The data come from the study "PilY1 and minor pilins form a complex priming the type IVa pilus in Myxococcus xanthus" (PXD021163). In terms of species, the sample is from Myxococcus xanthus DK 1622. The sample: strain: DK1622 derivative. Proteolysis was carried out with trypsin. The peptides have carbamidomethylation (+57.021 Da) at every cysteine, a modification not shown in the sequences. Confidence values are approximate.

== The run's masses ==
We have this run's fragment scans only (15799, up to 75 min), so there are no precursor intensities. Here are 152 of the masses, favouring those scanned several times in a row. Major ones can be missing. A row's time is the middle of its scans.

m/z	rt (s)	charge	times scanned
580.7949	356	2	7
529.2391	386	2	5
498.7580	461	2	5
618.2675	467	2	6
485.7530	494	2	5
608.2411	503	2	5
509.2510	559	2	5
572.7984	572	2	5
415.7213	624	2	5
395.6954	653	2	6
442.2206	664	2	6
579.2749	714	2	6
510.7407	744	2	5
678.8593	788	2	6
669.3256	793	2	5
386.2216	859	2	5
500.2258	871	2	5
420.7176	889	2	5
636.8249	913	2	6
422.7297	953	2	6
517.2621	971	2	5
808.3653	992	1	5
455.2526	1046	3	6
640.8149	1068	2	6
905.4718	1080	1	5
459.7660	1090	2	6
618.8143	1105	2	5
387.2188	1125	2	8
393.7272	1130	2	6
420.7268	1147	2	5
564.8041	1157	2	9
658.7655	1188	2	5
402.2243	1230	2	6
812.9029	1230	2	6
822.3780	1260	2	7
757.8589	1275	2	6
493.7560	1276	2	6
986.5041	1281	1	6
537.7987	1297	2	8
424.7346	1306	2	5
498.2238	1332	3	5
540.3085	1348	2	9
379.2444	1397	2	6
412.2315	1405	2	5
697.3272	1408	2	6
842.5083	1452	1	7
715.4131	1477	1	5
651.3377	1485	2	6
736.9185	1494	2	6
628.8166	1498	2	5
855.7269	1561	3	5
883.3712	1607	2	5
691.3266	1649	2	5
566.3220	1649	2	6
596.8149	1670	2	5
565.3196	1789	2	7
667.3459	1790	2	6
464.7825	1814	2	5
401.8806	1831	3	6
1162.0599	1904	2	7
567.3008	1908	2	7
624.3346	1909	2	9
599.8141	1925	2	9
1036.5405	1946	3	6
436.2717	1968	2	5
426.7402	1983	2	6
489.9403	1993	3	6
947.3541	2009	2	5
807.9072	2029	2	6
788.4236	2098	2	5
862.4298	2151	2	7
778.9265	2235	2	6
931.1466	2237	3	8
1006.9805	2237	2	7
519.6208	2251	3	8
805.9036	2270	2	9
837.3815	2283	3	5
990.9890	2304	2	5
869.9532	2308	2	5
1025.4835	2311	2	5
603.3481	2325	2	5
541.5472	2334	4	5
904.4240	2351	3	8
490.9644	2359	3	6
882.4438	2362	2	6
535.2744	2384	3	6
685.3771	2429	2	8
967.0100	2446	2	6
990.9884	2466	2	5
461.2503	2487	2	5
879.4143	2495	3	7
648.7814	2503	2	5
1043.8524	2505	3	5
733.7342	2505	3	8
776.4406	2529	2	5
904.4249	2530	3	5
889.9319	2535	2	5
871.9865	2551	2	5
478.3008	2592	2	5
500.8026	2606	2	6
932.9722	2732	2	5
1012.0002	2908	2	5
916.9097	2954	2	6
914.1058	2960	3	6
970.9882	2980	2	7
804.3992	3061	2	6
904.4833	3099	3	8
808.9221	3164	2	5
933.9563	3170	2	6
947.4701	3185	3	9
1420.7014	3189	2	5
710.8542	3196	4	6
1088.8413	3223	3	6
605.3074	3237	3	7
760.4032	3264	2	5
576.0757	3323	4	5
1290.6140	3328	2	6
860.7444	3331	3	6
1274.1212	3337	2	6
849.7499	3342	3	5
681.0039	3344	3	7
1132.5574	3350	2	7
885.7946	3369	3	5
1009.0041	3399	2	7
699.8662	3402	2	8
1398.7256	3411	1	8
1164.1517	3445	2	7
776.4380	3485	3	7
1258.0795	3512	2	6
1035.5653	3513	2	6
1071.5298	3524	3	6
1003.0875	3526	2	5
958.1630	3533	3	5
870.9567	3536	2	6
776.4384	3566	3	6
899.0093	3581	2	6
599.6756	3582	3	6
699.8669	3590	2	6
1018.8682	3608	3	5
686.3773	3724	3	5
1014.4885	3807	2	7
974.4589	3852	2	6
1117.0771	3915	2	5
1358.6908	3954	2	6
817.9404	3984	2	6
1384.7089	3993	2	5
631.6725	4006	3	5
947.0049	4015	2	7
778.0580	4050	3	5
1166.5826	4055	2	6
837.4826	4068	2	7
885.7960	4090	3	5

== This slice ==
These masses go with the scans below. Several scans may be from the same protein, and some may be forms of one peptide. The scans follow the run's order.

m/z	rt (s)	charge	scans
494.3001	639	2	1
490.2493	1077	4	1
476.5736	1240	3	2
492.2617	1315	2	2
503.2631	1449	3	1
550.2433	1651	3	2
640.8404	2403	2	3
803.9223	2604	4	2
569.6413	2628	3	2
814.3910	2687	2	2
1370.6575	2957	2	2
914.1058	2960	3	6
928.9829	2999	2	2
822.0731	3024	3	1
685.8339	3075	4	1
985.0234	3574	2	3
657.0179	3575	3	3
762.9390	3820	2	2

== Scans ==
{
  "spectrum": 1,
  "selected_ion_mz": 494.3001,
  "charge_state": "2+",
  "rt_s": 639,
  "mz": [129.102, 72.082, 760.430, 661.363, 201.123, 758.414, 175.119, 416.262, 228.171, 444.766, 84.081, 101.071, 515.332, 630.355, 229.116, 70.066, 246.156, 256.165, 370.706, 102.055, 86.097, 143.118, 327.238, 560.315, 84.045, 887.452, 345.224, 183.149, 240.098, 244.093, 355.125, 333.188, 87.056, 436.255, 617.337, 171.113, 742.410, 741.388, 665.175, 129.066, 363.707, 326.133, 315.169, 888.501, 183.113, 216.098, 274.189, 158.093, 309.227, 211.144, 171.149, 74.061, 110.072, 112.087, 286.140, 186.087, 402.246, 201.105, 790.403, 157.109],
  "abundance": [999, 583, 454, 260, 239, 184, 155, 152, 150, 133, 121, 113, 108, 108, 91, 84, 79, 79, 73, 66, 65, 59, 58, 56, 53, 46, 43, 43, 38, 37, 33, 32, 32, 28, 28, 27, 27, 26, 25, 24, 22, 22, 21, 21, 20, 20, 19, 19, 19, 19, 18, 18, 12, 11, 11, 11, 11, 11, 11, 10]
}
Possible peptides:
1) VKVTNLSAR (confident)
Source protein: Alkaline phosphatase (MXAN_1389, Q1DCH7)
Peak assignments: 175.119 (y1 +R); 246.156 (y2 +A); 333.188 (y3 +S); 560.315 (y5 +NL); 661.363 (y6 +T); 760.430 (y7 +V); 444.766 (y8++ +K); 228.171 (b2 +VK); 327.238 (b3 +V); 157.109 (y1-H2O); 158.093 (y1-NH3); 436.255 (y8-NH3++); 211.144 (b2-NH3); 309.227 (b3-H2O); 183.113 (internal-VT-H2O); 201.123 (internal-VT); 216.098 (internal-TN); 315.169 (internal-VTN); 72.082 (imm. V); 74.061 (imm. T); 84.081 (imm. K-NH3); 86.097 (imm. L/I); 87.056 (imm. N); 112.087 (imm. R-NH3)
Probable co-eluting peptide: VEQDVAVAR [z=2] - 229.116 (b2); 345.224 (y3); 416.262 (y4); 515.332 (y5); 630.355 (y6); 758.414 (y7); 887.452 (y8)

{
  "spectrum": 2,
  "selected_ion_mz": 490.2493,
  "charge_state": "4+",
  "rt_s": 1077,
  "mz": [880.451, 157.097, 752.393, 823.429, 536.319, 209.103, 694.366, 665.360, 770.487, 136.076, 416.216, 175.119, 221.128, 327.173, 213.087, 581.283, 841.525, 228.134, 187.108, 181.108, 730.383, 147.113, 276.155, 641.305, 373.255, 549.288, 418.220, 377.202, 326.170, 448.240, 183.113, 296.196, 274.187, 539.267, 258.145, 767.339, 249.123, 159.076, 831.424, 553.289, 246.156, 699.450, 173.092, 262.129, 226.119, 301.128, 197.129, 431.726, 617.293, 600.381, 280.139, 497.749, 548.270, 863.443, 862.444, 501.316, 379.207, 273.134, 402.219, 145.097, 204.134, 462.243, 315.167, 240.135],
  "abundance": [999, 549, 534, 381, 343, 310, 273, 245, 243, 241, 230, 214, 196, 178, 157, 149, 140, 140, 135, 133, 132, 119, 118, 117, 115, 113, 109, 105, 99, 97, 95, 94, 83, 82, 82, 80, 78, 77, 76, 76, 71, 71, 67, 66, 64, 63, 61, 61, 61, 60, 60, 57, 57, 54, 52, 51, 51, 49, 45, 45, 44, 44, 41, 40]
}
Possible peptides:
1) RFNYLHYTADKTATEK (confident)
Source protein: Molybdopterin oxidoreductase, iron-sulfur binding subunit (MXAN_6079, Q1CZF9)
Peak assignments: 147.113 (y1 +K); 276.155 (y2 +E); 377.202 (y3 +T); 448.240 (y4 +A); 549.288 (y5 +T); 863.443 (y8 +ADK); 418.220 (b3 +RFN); 581.283 (b4 +Y); 694.366 (b5 +L); 831.424 (b6 +H); 416.216 (b6++); 497.749 (b7++ +Y); 548.270 (b8++ +T); 641.305 (b10++ +AD); 258.145 (y2-H2O); 539.267 (b8-H2O++); 553.289 (a4); 315.167 (internal-ADK); 136.076 (imm. Y)
Probable co-eluting peptide: HAAVVGGLVR [z=2] - 175.119 (y1); 209.103 (b2); 274.187 (y2); 280.139 (b3); 379.207 (b4); 501.316 (y5); 600.381 (y6); 699.450 (y7); 770.487 (y8); 841.525 (y9)

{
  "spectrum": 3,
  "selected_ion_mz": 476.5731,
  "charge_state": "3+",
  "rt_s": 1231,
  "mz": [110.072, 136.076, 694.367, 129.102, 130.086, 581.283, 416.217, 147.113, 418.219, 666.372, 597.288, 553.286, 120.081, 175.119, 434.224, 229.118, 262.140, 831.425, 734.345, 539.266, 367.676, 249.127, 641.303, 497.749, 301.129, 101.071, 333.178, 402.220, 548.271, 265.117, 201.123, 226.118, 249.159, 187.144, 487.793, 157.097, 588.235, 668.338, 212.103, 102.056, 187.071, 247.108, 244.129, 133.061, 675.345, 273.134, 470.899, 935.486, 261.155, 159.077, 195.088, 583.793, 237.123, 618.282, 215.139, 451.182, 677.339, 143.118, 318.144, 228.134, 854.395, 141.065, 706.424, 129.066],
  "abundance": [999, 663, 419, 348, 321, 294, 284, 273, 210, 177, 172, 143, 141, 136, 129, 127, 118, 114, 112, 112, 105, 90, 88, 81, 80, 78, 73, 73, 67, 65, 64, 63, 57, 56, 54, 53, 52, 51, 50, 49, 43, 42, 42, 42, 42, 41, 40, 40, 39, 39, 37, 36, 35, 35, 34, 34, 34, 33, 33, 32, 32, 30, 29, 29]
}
Against scan 2, this peptide measures about 530.27 Da lighter. The peaks in common include scan 2's b4, b5, b6, b6++, b7++, b8++, b10++ and y1. Moved by the same mass: scan 2's y8 to 333.178 (y3 here).
Possible peptides:
1) RFNYLHYTADK (confident)
Source protein: Molybdopterin oxidoreductase, iron-sulfur binding subunit (MXAN_6079, Q1CZF9)
Peak assignments: 147.113 (y1 +K); 262.140 (y2 +D); 333.178 (y3 +A); 434.224 (y4 +T); 597.288 (y5 +Y); 734.345 (y6 +H); 367.676 (y6++); 418.219 (b3 +RFN); 581.283 (b4 +Y); 694.367 (b5 +L); 831.425 (b6 +H); 416.217 (b6++); 497.749 (b7++ +Y); 548.271 (b8++ +T); 583.793 (b9++ +A); 641.303 (b10++ +D); 129.102 (y1-H2O); 130.086 (y1-NH3); 244.129 (y2-H2O); 677.339 (b5-NH3); 539.266 (b8-H2O++); 553.286 (a4); 666.372 (a5); 470.899 (precursor-NH3+++); 159.077 (internal-AD-CO); 187.071 (internal-AD); 237.123 (internal-YT-CO); 247.108 (internal-YT-H2O); 265.117 (internal-YT); 273.134 (internal-HY-CO); 301.129 (internal-HY); 451.182 (internal-YTAD); 110.072 (imm. H); 120.081 (imm. F); 136.076 (imm. Y)

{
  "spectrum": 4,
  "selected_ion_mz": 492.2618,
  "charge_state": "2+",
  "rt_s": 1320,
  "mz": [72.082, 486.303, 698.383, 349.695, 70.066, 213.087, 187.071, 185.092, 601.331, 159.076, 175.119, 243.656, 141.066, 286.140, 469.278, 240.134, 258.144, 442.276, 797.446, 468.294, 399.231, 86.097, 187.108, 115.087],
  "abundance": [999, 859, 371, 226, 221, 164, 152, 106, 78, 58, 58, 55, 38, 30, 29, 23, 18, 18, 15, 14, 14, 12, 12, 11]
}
Possible peptides:
1) ADVPDPTLR (confident)
Source protein: Alkaline phosphatase (MXAN_1389, Q1DCH7)
Peak assignments: 175.119 (y1 +R); 486.303 (y4 +PTL); 243.656 (y4++); 601.331 (y5 +D); 698.383 (y6 +P); 349.695 (y6++); 797.446 (y7 +V); 399.231 (y7++); 187.071 (b2 +AD); 286.140 (b3 +V); 468.294 (y4-H2O); 469.278 (y4-NH3); 159.076 (a2); 258.144 (a3); 185.092 (internal-PD-CO); 213.087 (internal-PD); 70.066 (imm. P); 72.082 (imm. V); 86.097 (imm. L/I)

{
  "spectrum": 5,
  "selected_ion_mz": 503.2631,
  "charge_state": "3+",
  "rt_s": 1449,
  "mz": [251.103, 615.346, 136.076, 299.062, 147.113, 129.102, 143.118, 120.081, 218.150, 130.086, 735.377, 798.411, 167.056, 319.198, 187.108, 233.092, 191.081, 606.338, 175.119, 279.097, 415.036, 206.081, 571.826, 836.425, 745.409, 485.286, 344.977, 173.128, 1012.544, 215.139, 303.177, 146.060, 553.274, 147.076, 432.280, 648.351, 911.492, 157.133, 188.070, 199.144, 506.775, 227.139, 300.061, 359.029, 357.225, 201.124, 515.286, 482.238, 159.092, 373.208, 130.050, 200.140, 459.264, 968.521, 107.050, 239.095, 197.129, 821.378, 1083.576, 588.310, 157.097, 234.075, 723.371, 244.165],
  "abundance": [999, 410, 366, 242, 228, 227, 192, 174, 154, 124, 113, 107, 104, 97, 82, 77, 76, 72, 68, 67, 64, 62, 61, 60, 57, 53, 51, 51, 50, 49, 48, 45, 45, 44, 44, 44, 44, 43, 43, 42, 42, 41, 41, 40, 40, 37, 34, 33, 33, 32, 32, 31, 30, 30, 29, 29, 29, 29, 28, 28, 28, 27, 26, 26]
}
Possible peptides:
1) DYSLRQPSELTAK (confident)
Source protein: Alkaline phosphatase (MXAN_1389, Q1DCH7)
Peak assignments: 147.113 (y1 +K); 218.150 (y2 +A); 319.198 (y3 +T); 432.280 (y4 +L); 648.351 (y6 +SE); 745.409 (y7 +P); 373.208 (y7++); 515.286 (y9++ +RQ); 571.826 (y10++ +L); 615.346 (y11++ +S); 279.097 (b2 +DY); 129.102 (y1-H2O); 130.086 (y1-NH3); 200.140 (y2-H2O); 201.124 (y2-NH3); 1012.544 (y9-NH3); 506.775 (y9-NH3++); 606.338 (y11-H2O++); 251.103 (a2); 197.129 (internal-LT-H2O); 215.139 (internal-LT); 357.225 (internal-SLR); 485.286 (internal-SLRQ); 136.076 (imm. Y)

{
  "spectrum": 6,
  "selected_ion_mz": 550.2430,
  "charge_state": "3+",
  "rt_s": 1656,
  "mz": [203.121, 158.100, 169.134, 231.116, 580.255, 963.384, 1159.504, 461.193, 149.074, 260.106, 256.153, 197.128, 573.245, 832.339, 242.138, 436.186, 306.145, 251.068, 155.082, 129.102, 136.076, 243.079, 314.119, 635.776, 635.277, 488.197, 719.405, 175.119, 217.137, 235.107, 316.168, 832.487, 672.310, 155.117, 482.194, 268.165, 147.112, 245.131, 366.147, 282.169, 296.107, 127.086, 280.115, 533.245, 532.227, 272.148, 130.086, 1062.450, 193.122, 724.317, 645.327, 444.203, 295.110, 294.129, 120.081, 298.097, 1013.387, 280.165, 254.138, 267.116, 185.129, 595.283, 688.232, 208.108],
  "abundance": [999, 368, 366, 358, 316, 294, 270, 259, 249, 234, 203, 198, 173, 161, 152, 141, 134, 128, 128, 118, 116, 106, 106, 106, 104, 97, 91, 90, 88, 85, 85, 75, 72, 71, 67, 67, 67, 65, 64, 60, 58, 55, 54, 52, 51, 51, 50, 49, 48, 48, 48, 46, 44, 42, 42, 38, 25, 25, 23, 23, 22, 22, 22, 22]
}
Possible peptides:
1) MVMQPVMCVHCEK (confident)
Source protein: Molybdopterin oxidoreductase, iron-sulfur binding subunit (MXAN_6079, Q1CZF9)
Peak assignments: 147.112 (y1 +K); 436.186 (y3 +CE); 573.245 (y4 +H); 672.310 (y5 +V); 832.339 (y6 +C); 963.384 (y7 +M); 482.194 (y7++); 1062.450 (y8 +V); 1159.504 (y9 +P); 580.255 (y9++); 231.116 (b2 +MV); 129.102 (y1-H2O); 130.086 (y1-NH3); 635.277 (y10-H2O++); 635.776 (y10-NH3++); 203.121 (a2); 169.134 (internal-PV-CO); 197.128 (internal-PV); 260.106 (internal-MQ); 298.097 (internal-HC); 488.197 (internal-PVMC)

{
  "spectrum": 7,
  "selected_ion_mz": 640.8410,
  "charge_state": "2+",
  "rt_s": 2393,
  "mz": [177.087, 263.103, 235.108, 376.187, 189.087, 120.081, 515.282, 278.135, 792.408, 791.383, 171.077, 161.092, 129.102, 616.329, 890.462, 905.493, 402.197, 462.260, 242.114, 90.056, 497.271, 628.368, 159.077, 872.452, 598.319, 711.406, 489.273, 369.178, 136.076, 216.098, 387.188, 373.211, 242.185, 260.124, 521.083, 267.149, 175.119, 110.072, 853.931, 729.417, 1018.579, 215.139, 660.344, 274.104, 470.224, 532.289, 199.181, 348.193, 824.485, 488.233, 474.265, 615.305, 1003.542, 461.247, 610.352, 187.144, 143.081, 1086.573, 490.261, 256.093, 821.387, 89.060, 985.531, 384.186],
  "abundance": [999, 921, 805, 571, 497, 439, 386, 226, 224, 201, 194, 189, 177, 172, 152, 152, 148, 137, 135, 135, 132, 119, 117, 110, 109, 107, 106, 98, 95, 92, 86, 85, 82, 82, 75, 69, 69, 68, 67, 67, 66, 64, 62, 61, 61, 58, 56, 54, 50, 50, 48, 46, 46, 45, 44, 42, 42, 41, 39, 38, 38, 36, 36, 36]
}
Possible peptides:
1) DFIIKDGTITSA (confident)
Source protein: Alkaline phosphatase (MXAN_1389, Q1DCH7)
Peak assignments: 90.056 (y1 +A); 177.087 (y2 +S); 278.135 (y3 +T); 792.408 (y8); 905.493 (y9 +I); 1018.579 (y10 +I); 263.103 (b2 +DF); 376.187 (b3 +I); 489.273 (b4 +I); 890.462 (b8); 1003.542 (b9 +I); 159.077 (y2-H2O); 260.124 (y3-H2O); 373.211 (y4-H2O); 872.452 (b8-H2O); 985.531 (b9-H2O); 235.108 (a2); 348.193 (a3); 161.092 (internal-TS-CO); 171.077 (internal-TS-H2O); 187.144 (internal-TI-CO); 189.087 (internal-TS); 215.139 (internal-TI); 242.185 (internal-IK); 256.093 (internal-DGT-H2O); 274.104 (internal-DGT); 387.188 (internal-DGTI); 402.197 (internal-KDGT); 120.081 (imm. F)

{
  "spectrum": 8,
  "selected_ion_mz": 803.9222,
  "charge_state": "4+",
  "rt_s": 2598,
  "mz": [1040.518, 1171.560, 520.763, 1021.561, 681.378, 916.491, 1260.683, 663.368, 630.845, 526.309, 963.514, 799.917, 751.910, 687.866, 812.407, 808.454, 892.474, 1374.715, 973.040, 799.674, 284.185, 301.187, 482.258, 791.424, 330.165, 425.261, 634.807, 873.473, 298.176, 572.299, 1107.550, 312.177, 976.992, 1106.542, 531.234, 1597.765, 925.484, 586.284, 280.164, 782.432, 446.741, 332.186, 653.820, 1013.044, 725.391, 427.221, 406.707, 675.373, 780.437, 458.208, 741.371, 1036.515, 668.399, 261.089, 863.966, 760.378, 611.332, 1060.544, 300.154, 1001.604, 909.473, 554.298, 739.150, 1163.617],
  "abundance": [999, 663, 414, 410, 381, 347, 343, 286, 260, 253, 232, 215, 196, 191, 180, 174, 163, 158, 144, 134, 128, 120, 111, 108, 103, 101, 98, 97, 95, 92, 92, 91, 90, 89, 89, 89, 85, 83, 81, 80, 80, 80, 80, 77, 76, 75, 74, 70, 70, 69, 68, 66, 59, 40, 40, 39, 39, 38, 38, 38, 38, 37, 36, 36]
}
Possible peptides:
1) MENRPLALDMPLSELKNPSIATQHTLHR (confident)
Source protein: Molybdopterin oxidoreductase, iron-sulfur binding subunit (MXAN_6079, Q1CZF9)
Peak assignments: 312.177 (y2 +HR); 425.261 (y3 +L); 526.309 (y4 +T); 663.368 (y5 +H); 332.186 (y5++); 791.424 (y6 +Q); 892.474 (y7 +T); 446.741 (y7++); 963.514 (y8 +A); 482.258 (y8++); 1163.617 (y10 +SI); 1260.683 (y11 +P); 630.845 (y11++); 1374.715 (y12 +N); 687.866 (y12++); 751.910 (y13++ +K); 808.454 (y14++ +L); 916.491 (y16++ +SE); 611.332 (y16+++); 973.040 (y17++ +L); 1021.561 (y18++ +P); 681.378 (y18+++); 261.089 (b2 +ME); 531.234 (b4 +NR); 741.371 (b6 +PL); 812.407 (b7 +A); 406.707 (b7++); 925.484 (b8 +L); 1040.518 (b9 +D); 520.763 (b9++); 1171.560 (b10 +M); 586.284 (b10++); 634.807 (b11++ +P); 1597.765 (b14 +LSE); 976.992 (b17++ +LKN); 863.966 (y15-H2O++); 1013.044 (y18-NH3++); 799.674 (precursor-NH3++++); 280.164 (internal-PLS-H2O); 298.176 (internal-PLS); 300.154 (internal-ALD); 330.165 (internal-LSE); 427.221 (internal-PLSE); 668.399 (internal-PLSELK)

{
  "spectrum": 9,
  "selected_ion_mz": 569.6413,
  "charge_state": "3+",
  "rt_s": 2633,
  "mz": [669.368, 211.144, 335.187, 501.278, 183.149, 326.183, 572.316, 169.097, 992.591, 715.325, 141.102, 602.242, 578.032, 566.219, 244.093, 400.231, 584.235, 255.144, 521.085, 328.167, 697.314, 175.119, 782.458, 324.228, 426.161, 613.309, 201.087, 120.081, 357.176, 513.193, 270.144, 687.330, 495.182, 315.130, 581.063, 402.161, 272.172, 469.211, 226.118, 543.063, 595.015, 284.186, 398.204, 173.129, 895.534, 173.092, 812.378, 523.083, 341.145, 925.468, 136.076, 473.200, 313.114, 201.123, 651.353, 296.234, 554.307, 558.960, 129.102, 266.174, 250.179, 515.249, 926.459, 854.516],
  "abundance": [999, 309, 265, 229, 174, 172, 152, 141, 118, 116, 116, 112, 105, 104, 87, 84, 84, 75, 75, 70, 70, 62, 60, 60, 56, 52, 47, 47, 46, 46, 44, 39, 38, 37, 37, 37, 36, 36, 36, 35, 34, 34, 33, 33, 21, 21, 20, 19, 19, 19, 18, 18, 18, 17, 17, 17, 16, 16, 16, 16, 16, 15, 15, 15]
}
Possible peptides:
1) EAAGDSAIPLIPATGAPR (confident)
Source protein: Alkaline phosphatase (MXAN_1389, Q1DCH7)
Peak assignments: 175.119 (y1 +R); 272.172 (y2 +P); 400.231 (y4 +GA); 501.278 (y5 +T); 572.316 (y6 +A); 669.368 (y7 +P); 335.187 (y7++); 782.458 (y8 +I); 895.534 (y9 +L); 992.591 (y10 +P); 201.087 (b2 +EA); 602.242 (b7); 715.325 (b8 +I); 812.378 (b9 +P); 925.468 (b10 +L); 255.144 (y2-NH3); 326.183 (y3-NH3); 554.307 (y6-H2O); 651.353 (y7-H2O); 426.161 (b5-H2O); 513.193 (b6-H2O); 584.235 (b7-H2O); 697.314 (b8-H2O); 173.092 (a2); 687.330 (a8); 141.102 (internal-PA-CO); 169.097 (internal-PA); 183.149 (internal-IP-CO); 211.144 (internal-IP); 226.118 (internal-GAP); 244.093 (internal-AGD); 270.144 (internal-PAT); 315.130 (internal-AAGD); 324.228 (internal-IPL); 398.204 (internal-PATGA)

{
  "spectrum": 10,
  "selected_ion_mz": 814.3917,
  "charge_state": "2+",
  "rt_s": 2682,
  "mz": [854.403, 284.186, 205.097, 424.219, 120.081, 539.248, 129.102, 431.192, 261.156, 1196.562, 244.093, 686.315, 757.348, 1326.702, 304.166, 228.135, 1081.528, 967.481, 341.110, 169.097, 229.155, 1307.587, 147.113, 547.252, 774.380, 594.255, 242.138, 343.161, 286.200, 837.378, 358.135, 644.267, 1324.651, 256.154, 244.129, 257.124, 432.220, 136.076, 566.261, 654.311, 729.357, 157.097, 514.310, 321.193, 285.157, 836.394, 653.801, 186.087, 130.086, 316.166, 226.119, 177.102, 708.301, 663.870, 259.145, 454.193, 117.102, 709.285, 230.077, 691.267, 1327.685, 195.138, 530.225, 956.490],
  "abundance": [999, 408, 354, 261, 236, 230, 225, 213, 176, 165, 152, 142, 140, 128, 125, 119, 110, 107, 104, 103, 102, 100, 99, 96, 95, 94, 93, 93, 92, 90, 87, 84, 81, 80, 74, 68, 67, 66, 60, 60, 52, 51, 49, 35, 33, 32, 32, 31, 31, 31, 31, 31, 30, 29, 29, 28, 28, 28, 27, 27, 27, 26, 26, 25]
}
Possible peptides:
1) FGVQDNLPAFDYNK (confident)
Source protein: Molybdopterin oxidoreductase, iron-sulfur binding subunit (MXAN_6079, Q1CZF9)
Peak assignments: 147.113 (y1 +K); 261.156 (y2 +N); 424.219 (y3 +Y); 539.248 (y4 +D); 686.315 (y5 +F); 757.348 (y6 +A); 854.403 (y7 +P); 967.481 (y8 +L); 1081.528 (y9 +N); 1196.562 (y10 +D); 205.097 (b2 +FG); 304.166 (b3 +V); 432.220 (b4 +Q); 547.252 (b5 +D); 774.380 (b7 +NL); 129.102 (y1-H2O); 130.086 (y1-NH3); 244.129 (y2-NH3); 836.394 (y7-H2O); 837.378 (y7-NH3); 1307.587 (y11-NH3); 653.801 (y11-H2O++); 530.225 (b5-NH3); 644.267 (b6-NH3); 177.102 (a2); 157.097 (internal-GV); 169.097 (internal-PA); 228.135 (internal-VQ); 230.077 (internal-DN); 244.093 (internal-QD); 285.157 (internal-GVQ); 316.166 (internal-PAF); 343.161 (internal-VQD); 358.135 (internal-QDN); 431.192 (internal-PAFD); 594.255 (internal-PAFDY); 708.301 (internal-PAFDYN); 120.081 (imm. F); 136.076 (imm. Y)

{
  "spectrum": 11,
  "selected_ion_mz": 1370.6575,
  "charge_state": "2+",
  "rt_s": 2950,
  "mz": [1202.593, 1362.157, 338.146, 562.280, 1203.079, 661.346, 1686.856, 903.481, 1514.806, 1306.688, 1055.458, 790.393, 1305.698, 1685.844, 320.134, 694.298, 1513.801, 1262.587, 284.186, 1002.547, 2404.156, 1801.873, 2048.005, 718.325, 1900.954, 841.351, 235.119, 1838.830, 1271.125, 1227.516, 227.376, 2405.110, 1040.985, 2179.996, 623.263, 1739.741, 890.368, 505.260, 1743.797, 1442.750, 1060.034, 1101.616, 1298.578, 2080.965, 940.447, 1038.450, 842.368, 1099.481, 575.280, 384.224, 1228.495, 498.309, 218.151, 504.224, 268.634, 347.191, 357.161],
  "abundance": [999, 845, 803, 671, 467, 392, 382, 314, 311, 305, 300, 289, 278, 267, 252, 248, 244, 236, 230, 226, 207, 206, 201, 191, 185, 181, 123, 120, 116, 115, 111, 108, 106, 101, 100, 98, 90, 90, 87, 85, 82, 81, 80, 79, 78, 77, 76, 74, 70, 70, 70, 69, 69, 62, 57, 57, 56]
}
Possible peptides:
1) EAHPGMAFVDGDAHGFVVLEVGGTEAK (confident)
Source protein: Alkaline phosphatase (MXAN_1389, Q1DCH7)
Peak assignments: 218.151 (y2 +AK); 347.191 (y3 +E); 505.260 (y5 +GT); 562.280 (y6 +G); 661.346 (y7 +V); 790.393 (y8 +E); 903.481 (y9 +L); 1002.547 (y10 +V); 1101.616 (y11 +V); 1305.698 (y13 +GF); 1442.750 (y14 +H); 1513.801 (y15 +A); 1685.844 (y17 +GD); 338.146 (b3 +EAH); 623.263 (b6 +PGM); 694.298 (b7 +A); 841.351 (b8 +F); 940.447 (b9 +V); 1055.458 (b10 +D); 1227.516 (b12 +GD); 320.134 (b3-H2O); 1362.157 (precursor-NH3++); 235.119 (internal-HP); 357.161 (internal-PGMA); 504.224 (internal-PGMAF); 1514.806 (y15 isotope); 1686.856 (y17 isotope)

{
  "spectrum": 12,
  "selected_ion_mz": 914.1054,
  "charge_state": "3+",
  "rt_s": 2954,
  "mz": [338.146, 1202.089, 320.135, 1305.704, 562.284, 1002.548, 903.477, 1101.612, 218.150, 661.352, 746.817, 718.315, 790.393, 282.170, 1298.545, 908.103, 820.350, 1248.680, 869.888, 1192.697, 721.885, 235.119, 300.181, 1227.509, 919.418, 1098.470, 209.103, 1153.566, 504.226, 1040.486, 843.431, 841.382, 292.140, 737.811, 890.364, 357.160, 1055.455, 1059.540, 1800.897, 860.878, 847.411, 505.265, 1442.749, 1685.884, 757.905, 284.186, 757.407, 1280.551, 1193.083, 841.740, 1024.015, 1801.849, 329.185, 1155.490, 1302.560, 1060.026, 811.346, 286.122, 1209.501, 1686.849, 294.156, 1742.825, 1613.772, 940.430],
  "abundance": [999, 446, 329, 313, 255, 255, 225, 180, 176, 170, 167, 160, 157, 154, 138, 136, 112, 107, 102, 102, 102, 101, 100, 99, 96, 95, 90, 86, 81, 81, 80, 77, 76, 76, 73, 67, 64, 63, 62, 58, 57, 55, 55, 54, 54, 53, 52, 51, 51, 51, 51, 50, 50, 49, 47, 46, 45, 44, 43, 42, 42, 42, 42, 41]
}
Same neutral mass as scan 11, at another charge and at about the same time. Shared peaks include scan 11's y6, y7, y8, y9, y10, y11, y13 and y14.
Possible peptides:
1) EAHPGMAFVDGDAHGFVVLEVGGTEAK (confident)
Source protein: Alkaline phosphatase (MXAN_1389, Q1DCH7)
Peak assignments: 218.150 (y2 +AK); 505.265 (y5 +GTE); 562.284 (y6 +G); 661.352 (y7 +V); 790.393 (y8 +E); 903.477 (y9 +L); 1002.548 (y10 +V); 1101.612 (y11 +V); 1248.680 (y12 +F); 1305.704 (y13 +G); 1442.749 (y14 +H); 721.885 (y14++); 757.407 (y15++ +A); 843.431 (y17++ +GD); 1800.897 (y18 +D); 1024.015 (y20++ +FV); 1059.540 (y21++ +A); 1153.566 (y23++ +GM); 1202.089 (y24++ +P); 847.411 (y25+++ +H); 338.146 (b3 +EAH); 940.430 (b9); 1055.455 (b10 +D); 1227.509 (b12 +GD); 1298.545 (b13 +A); 718.315 (b14++ +H); 746.817 (b15++ +G); 820.350 (b16++ +F); 869.888 (b17++ +V); 919.418 (b18++ +V); 1040.486 (b20++ +LE); 329.185 (y3-H2O); 1193.083 (y24-H2O++); 320.135 (b3-H2O); 1209.501 (b12-H2O); 1280.551 (b13-H2O); 737.811 (b15-H2O++); 811.346 (b16-H2O++); 860.878 (b17-H2O++); 908.103 (precursor-H2O+++); 209.103 (internal-AH); 235.119 (internal-HP); 286.122 (internal-PGM); 292.140 (internal-HPG); 357.160 (internal-PGMA); 504.226 (internal-PGMAF); 757.905 (y15++ isotope)

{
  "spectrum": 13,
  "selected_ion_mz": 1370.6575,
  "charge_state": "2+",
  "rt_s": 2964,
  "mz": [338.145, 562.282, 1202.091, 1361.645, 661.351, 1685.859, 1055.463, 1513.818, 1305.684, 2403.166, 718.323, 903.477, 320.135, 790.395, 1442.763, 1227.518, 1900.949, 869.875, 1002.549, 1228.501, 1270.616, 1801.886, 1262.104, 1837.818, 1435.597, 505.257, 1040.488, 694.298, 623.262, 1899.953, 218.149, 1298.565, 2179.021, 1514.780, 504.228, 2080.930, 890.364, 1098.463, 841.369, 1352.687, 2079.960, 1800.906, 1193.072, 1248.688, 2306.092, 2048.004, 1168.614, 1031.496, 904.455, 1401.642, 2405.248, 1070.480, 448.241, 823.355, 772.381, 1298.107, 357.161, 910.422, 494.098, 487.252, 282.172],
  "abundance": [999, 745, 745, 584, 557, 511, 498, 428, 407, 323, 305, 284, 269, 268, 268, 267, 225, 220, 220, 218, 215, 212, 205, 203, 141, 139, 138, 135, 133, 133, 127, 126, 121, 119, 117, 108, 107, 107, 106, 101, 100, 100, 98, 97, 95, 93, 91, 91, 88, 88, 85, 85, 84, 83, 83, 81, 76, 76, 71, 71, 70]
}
The same precursor as scan 11 and at about the same time. Recurring here: scan 11's y7, y8, y9, y10, y13, y14, y15 and y17.
Possible peptides:
1) EAHPGMAFVDGDAHGFVVLEVGGTEAK (confident)
Source protein: Alkaline phosphatase (MXAN_1389, Q1DCH7)
Peak assignments: 218.149 (y2 +AK); 448.241 (y4 +TE); 505.257 (y5 +G); 562.282 (y6 +G); 661.351 (y7 +V); 790.395 (y8 +E); 903.477 (y9 +L); 1002.549 (y10 +V); 1248.688 (y12 +FV); 1305.684 (y13 +G); 1442.763 (y14 +H); 1513.818 (y15 +A); 1685.859 (y17 +GD); 1800.906 (y18 +D); 1899.953 (y19 +V); 2306.092 (y23); 2403.166 (y24 +P); 1202.091 (y24++); 1270.616 (y25++ +H); 338.145 (b3 +EAH); 623.262 (b6 +PGM); 694.298 (b7 +A); 841.369 (b8 +F); 1055.463 (b10 +VD); 1227.518 (b12 +GD); 1298.565 (b13 +A); 1435.597 (b14 +H); 869.875 (b17++ +GFV); 1837.818 (b18 +V); 2079.960 (b20 +LE); 1040.488 (b20++); 2179.021 (b21 +V); 1262.104 (b25++); 487.252 (y5-H2O); 772.381 (y8-H2O); 1193.072 (y24-H2O++); 320.135 (b3-H2O); 823.355 (b8-H2O); 910.422 (b18-H2O++); 1031.496 (b20-H2O++); 1361.645 (precursor-H2O++); 357.161 (internal-PGMA); 504.228 (internal-PGMAF); 1900.949 (y19 isotope)

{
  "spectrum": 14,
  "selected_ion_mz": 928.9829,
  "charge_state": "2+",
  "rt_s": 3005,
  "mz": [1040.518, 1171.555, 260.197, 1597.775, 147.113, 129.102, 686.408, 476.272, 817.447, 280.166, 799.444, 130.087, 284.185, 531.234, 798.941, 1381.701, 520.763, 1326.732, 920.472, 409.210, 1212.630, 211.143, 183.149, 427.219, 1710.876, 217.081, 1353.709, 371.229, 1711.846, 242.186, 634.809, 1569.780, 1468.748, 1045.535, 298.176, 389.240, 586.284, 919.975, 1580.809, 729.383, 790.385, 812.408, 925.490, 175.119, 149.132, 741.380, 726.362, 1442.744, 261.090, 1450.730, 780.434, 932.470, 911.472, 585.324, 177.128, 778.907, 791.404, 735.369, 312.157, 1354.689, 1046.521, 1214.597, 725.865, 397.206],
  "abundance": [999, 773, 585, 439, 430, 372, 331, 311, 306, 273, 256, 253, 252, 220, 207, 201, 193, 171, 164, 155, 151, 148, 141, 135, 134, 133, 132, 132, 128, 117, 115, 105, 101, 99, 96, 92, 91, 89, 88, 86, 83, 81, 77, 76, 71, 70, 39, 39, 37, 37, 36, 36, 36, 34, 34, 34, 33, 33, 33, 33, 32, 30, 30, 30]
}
Against scan 8, the neutral mass is about 1355.71 Da lighter. Shared peaks include scan 8's b7, b8, b9, b9++, b10, b10++, b11++ and b14.
Possible peptides:
1) MENRPLALDMPLSELK (confident)
Source protein: Molybdopterin oxidoreductase, iron-sulfur binding subunit (MXAN_6079, Q1CZF9)
Peak assignments: 147.113 (y1 +K); 260.197 (y2 +L); 389.240 (y3 +E); 476.272 (y4 +S); 686.408 (y6 +PL); 817.447 (y7 +M); 932.470 (y8 +D); 1326.732 (y12); 798.941 (y14++ +NR); 261.090 (b2 +ME); 531.234 (b4 +NR); 812.408 (b7 +PLA); 925.490 (b8 +L); 1040.518 (b9 +D); 520.763 (b9++); 1171.555 (b10 +M); 586.284 (b10++); 634.809 (b11++ +P); 1381.701 (b12 +L); 1597.775 (b14 +SE); 129.102 (y1-H2O); 130.087 (y1-NH3); 242.186 (y2-H2O); 371.229 (y3-H2O); 799.444 (y7-H2O); 1450.730 (b13-H2O); 725.865 (b13-H2O++); 790.385 (b14-H2O++); 1353.709 (a12); 1569.780 (a14); 919.975 (precursor-H2O++); 920.472 (precursor-NH3++); 183.149 (internal-PL-CO); 211.143 (internal-PL); 217.081 (internal-SE); 280.166 (internal-PLS-H2O); 298.176 (internal-PLS); 427.219 (internal-PLSE); 726.362 (b13-H2O++ isotope)

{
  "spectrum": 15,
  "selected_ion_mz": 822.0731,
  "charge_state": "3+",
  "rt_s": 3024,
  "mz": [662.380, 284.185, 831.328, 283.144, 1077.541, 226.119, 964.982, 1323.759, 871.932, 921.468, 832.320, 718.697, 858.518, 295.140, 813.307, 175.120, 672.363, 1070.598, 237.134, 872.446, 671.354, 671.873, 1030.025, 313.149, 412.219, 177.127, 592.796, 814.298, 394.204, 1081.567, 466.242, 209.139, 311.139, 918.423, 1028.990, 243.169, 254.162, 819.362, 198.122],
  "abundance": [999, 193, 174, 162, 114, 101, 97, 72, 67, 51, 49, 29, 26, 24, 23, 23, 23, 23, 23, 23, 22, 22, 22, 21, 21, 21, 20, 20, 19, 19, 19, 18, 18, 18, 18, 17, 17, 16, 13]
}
Possible peptides:
1) YFPQSVCSGDPRPDSVVLWVR (fairly confident)
Source protein: Alkaline phosphatase (MXAN_1389, Q1DCH7)
Peak assignments: 175.120 (y1 +R); 858.518 (y7); 1070.598 (y9 +PD); 1323.759 (y11 +PR); 662.380 (y11++); 871.932 (y15++); 921.468 (y16++ +V); 964.982 (y17++ +S); 1077.541 (y19++ +PQ); 718.697 (y19+++); 311.139 (b2 +YF); 283.144 (a2); 198.122 (internal-PQ-CO); 226.119 (internal-PQ); 254.162 (internal-PR); 295.140 (internal-PQS-H2O); 313.149 (internal-PQS); 412.219 (internal-PQSV); 466.242 (internal-DPRP)

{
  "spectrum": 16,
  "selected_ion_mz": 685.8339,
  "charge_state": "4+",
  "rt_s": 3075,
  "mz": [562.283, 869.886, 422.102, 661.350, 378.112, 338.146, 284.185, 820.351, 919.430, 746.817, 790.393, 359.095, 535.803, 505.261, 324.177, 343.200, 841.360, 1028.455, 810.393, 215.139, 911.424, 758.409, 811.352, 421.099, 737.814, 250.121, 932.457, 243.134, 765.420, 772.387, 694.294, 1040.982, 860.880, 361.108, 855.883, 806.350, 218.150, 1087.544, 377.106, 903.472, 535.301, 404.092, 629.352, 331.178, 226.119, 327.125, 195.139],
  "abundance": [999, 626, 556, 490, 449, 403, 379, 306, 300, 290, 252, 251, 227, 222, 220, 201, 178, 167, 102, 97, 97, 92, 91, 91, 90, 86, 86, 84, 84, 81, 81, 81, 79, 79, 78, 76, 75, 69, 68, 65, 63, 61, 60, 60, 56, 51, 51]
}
Same neutral mass as scan 11, at another charge, but 2 min later. The peaks in common include that scan's b7, b8, y2, y5, y6, y7, y8 and y9.
Possible peptides:
1) EAHPGMAFVDGDAHGFVVLEVGGTEAK (fairly confident)
Source protein: Alkaline phosphatase (MXAN_1389, Q1DCH7)
Peak assignments: 218.150 (y2 +AK); 505.261 (y5 +GTE); 562.283 (y6 +G); 661.350 (y7 +V); 331.178 (y7++); 790.393 (y8 +E); 903.472 (y9 +L); 338.146 (b3 +EAH); 694.294 (b7); 841.360 (b8 +F); 746.817 (b15++); 820.351 (b16++ +F); 869.886 (b17++ +V); 772.387 (y8-H2O); 737.814 (b15-H2O++); 811.352 (b16-H2O++); 860.880 (b17-H2O++); 215.139 (internal-LE-CO); 243.134 (internal-LE)

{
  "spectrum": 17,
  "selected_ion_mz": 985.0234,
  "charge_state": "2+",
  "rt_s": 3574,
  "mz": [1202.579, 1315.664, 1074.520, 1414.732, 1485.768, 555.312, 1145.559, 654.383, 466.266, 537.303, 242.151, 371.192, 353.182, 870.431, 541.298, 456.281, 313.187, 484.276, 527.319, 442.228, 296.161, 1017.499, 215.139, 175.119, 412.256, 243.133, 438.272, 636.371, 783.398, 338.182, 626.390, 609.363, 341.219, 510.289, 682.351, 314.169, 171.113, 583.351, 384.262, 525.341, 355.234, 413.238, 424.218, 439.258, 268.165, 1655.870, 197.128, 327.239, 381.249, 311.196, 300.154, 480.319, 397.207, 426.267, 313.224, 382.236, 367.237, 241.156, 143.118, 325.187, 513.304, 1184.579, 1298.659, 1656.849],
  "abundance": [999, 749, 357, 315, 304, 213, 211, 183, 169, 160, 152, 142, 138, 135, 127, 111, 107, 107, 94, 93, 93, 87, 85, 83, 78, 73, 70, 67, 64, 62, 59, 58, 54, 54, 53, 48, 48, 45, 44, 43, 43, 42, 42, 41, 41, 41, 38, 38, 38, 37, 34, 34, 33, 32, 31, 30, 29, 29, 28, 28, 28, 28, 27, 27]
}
Possible peptides:
1) ELAGLAVIGAGFSTGSTVYR (confident)
Source protein: Alkaline phosphatase (MXAN_1389, Q1DCH7)
Peak assignments: 175.119 (y1 +R); 338.182 (y2 +Y); 682.351 (y6); 783.398 (y7 +T); 870.431 (y8 +S); 1017.499 (y9 +F); 1074.520 (y10 +G); 1145.559 (y11 +A); 1202.579 (y12 +G); 1315.664 (y13 +I); 1414.732 (y14 +V); 1485.768 (y15 +A); 1655.870 (y17 +GL); 243.133 (b2 +EL); 314.169 (b3 +A); 371.192 (b4 +G); 484.276 (b5 +L); 555.312 (b6 +A); 654.383 (b7 +V); 1184.579 (y12-H2O); 296.161 (b3-H2O); 353.182 (b4-H2O); 466.266 (b5-H2O); 537.303 (b6-H2O); 636.371 (b7-H2O); 215.139 (a2); 456.281 (a5); 527.319 (a6); 626.390 (a7); 143.118 (internal-GL-CO); 171.113 (internal-GL); 242.151 (internal-LAG); 313.187 (internal-AGLA); 341.219 (internal-GLAV); 355.234 (internal-LAGL)

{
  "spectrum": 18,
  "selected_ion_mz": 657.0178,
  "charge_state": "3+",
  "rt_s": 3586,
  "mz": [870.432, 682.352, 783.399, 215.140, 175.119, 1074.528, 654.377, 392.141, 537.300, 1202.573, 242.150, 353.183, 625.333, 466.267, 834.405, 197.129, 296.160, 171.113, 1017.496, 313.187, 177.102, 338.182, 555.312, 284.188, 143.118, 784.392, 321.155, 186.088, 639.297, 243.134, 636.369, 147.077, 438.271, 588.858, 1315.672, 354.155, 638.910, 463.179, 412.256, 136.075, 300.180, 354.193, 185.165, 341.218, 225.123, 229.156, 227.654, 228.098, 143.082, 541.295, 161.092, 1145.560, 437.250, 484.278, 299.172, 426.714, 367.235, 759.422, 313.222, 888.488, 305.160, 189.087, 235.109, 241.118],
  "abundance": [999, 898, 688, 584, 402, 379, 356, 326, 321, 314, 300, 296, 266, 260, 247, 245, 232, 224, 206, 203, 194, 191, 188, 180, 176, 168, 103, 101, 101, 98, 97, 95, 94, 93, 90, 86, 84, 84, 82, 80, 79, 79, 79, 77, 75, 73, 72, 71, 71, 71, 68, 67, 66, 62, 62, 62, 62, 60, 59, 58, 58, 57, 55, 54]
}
Same neutral mass as scan 17, in a different charge state and at about the same time. The peaks in common include scan 17's y6, y7, y8, y9, y10, y11, y12 and y13.
Possible peptides:
1) ELAGLAVIGAGFSTGSTVYR (confident)
Source protein: Alkaline phosphatase (MXAN_1389, Q1DCH7)
Peak assignments: 175.119 (y1 +R); 338.182 (y2 +Y); 437.250 (y3 +V); 625.333 (y5 +ST); 682.352 (y6 +G); 783.399 (y7 +T); 870.432 (y8 +S); 1017.496 (y9 +F); 1074.528 (y10 +G); 1145.560 (y11 +A); 1202.573 (y12 +G); 1315.672 (y13 +I); 243.134 (b2 +EL); 484.278 (b5 +AGL); 555.312 (b6 +A); 654.377 (b7 +V); 321.155 (y2-NH3); 426.714 (y8-H2O++); 225.123 (b2-H2O); 296.160 (b3-H2O); 353.183 (b4-H2O); 466.267 (b5-H2O); 537.300 (b6-H2O); 636.369 (b7-H2O); 215.140 (a2); 143.118 (internal-GL-CO); 161.092 (internal-ST-CO); 171.113 (internal-GL); 186.088 (internal-GAG); 189.087 (internal-ST); 235.109 (internal-FS); 242.150 (internal-LAG); 299.172 (internal-IGAG); 313.187 (internal-AGLA); 341.218 (internal-GLAV); 136.075 (imm. Y)

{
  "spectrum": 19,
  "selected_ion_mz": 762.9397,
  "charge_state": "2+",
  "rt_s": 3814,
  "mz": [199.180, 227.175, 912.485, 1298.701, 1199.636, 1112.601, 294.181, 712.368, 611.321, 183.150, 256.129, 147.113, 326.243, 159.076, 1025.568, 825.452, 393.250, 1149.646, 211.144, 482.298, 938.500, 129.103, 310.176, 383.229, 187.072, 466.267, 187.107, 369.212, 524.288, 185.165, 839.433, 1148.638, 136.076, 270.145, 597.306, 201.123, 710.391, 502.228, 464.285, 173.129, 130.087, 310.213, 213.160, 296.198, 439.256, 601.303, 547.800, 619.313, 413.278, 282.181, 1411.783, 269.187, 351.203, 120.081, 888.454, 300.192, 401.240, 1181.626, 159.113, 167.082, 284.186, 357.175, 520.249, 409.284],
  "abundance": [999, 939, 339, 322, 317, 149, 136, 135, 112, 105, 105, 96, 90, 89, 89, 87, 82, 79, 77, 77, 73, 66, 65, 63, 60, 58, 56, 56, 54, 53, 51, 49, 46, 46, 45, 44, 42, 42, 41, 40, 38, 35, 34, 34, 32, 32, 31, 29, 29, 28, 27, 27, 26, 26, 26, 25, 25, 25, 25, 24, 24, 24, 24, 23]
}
Possible peptides:
1) IIVSSISLTSMVFK (confident)
Source protein: Alkaline phosphatase (MXAN_1389, Q1DCH7)
Peak assignments: 147.113 (y1 +K); 294.181 (y2 +F); 393.250 (y3 +V); 524.288 (y4 +M); 611.321 (y5 +S); 712.368 (y6 +T); 825.452 (y7 +L); 912.485 (y8 +S); 1025.568 (y9 +I); 1112.601 (y10 +S); 1199.636 (y11 +S); 1298.701 (y12 +V); 1411.783 (y13 +I); 227.175 (b2 +II); 326.243 (b3 +V); 413.278 (b4 +S); 129.103 (y1-H2O); 130.087 (y1-NH3); 547.800 (y10-H2O++); 1181.626 (y11-H2O); 482.298 (b5-H2O); 199.180 (a2); 159.113 (internal-VS-CO); 173.129 (internal-SI-CO); 185.165 (internal-IV-CO); 187.107 (internal-VS); 201.123 (internal-SI); 213.160 (internal-IV); 282.181 (internal-IVS-H2O); 300.192 (internal-IVS); 401.240 (internal-SISL); 120.081 (imm. F)
Probable co-eluting peptide: DANGDECTTTAPLVELMGVYK [z=3] - 187.072 (b2); 310.176 (y2); 466.267 (y4); 597.306 (y5); 710.391 (y6); 839.433 (y7); 938.500 (y8); 1148.638 (y10)

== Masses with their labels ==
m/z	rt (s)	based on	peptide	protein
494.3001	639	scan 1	VKVTNLSAR	Alkaline phosphatase (Q1DCH7)
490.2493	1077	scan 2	RFNYLHYTADKTATEK	Molybdopterin oxidoreductase, iron-sulfur binding subunit (Q1CZF9)
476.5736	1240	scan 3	RFNYLHYTADK	Molybdopterin oxidoreductase, iron-sulfur binding subunit (Q1CZF9)
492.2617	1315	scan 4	ADVPDPTLR	Alkaline phosphatase (Q1DCH7)
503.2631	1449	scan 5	DYSLRQPSELTAK	Alkaline phosphatase (Q1DCH7)
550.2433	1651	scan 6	MVMQPVMCVHCEK	Molybdopterin oxidoreductase, iron-sulfur binding subunit (Q1CZF9)
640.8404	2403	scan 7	DFIIKDGTITSA	Alkaline phosphatase (Q1DCH7)
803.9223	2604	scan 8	MENRPLALDMPLSELKNPSIATQHTLHR	Molybdopterin oxidoreductase, iron-sulfur binding subunit (Q1CZF9)
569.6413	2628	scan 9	EAAGDSAIPLIPATGAPR	Alkaline phosphatase (Q1DCH7)
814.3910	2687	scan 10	FGVQDNLPAFDYNK	Molybdopterin oxidoreductase, iron-sulfur binding subunit (Q1CZF9)
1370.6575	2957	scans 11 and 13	EAHPGMAFVDGDAHGFVVLEVGGTEAK	Alkaline phosphatase (Q1DCH7)
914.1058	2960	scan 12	EAHPGMAFVDGDAHGFVVLEVGGTEAK	Alkaline phosphatase (Q1DCH7)
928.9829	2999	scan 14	MENRPLALDMPLSELK	Molybdopterin oxidoreductase, iron-sulfur binding subunit (Q1CZF9)
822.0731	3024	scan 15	YFPQSVCSGDPRPDSVVLWVR	Alkaline phosphatase (Q1DCH7)
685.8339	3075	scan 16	EAHPGMAFVDGDAHGFVVLEVGGTEAK	Alkaline phosphatase (Q1DCH7)
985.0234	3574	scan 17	ELAGLAVIGAGFSTGSTVYR	Alkaline phosphatase (Q1DCH7)
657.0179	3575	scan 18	ELAGLAVIGAGFSTGSTVYR	Alkaline phosphatase (Q1DCH7)
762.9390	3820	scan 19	IIVSSISLTSMVFK	Alkaline phosphatase (Q1DCH7)

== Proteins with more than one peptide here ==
- Scans 1, 4, 5, 7, 9, 11, 12, 13, 15, 16, 17, 18 and 19: 9 peptides of Alkaline phosphatase (MXAN_1389, Q1DCH7). These scans cover residues 63-83, 127-135, 468-485, 551-564, 569-577, 642-661, 673-699, 713-725 and 730-741 of its 741 residues.
- Scans 2, 3, 6, 8, 10 and 14: 6 peptides of Molybdopterin oxidoreductase, iron-sulfur binding subunit (MXAN_6079, Q1CZF9). These scans cover residues 763-790, 797-810, 877-889 and 932-947 of its 1064 residues.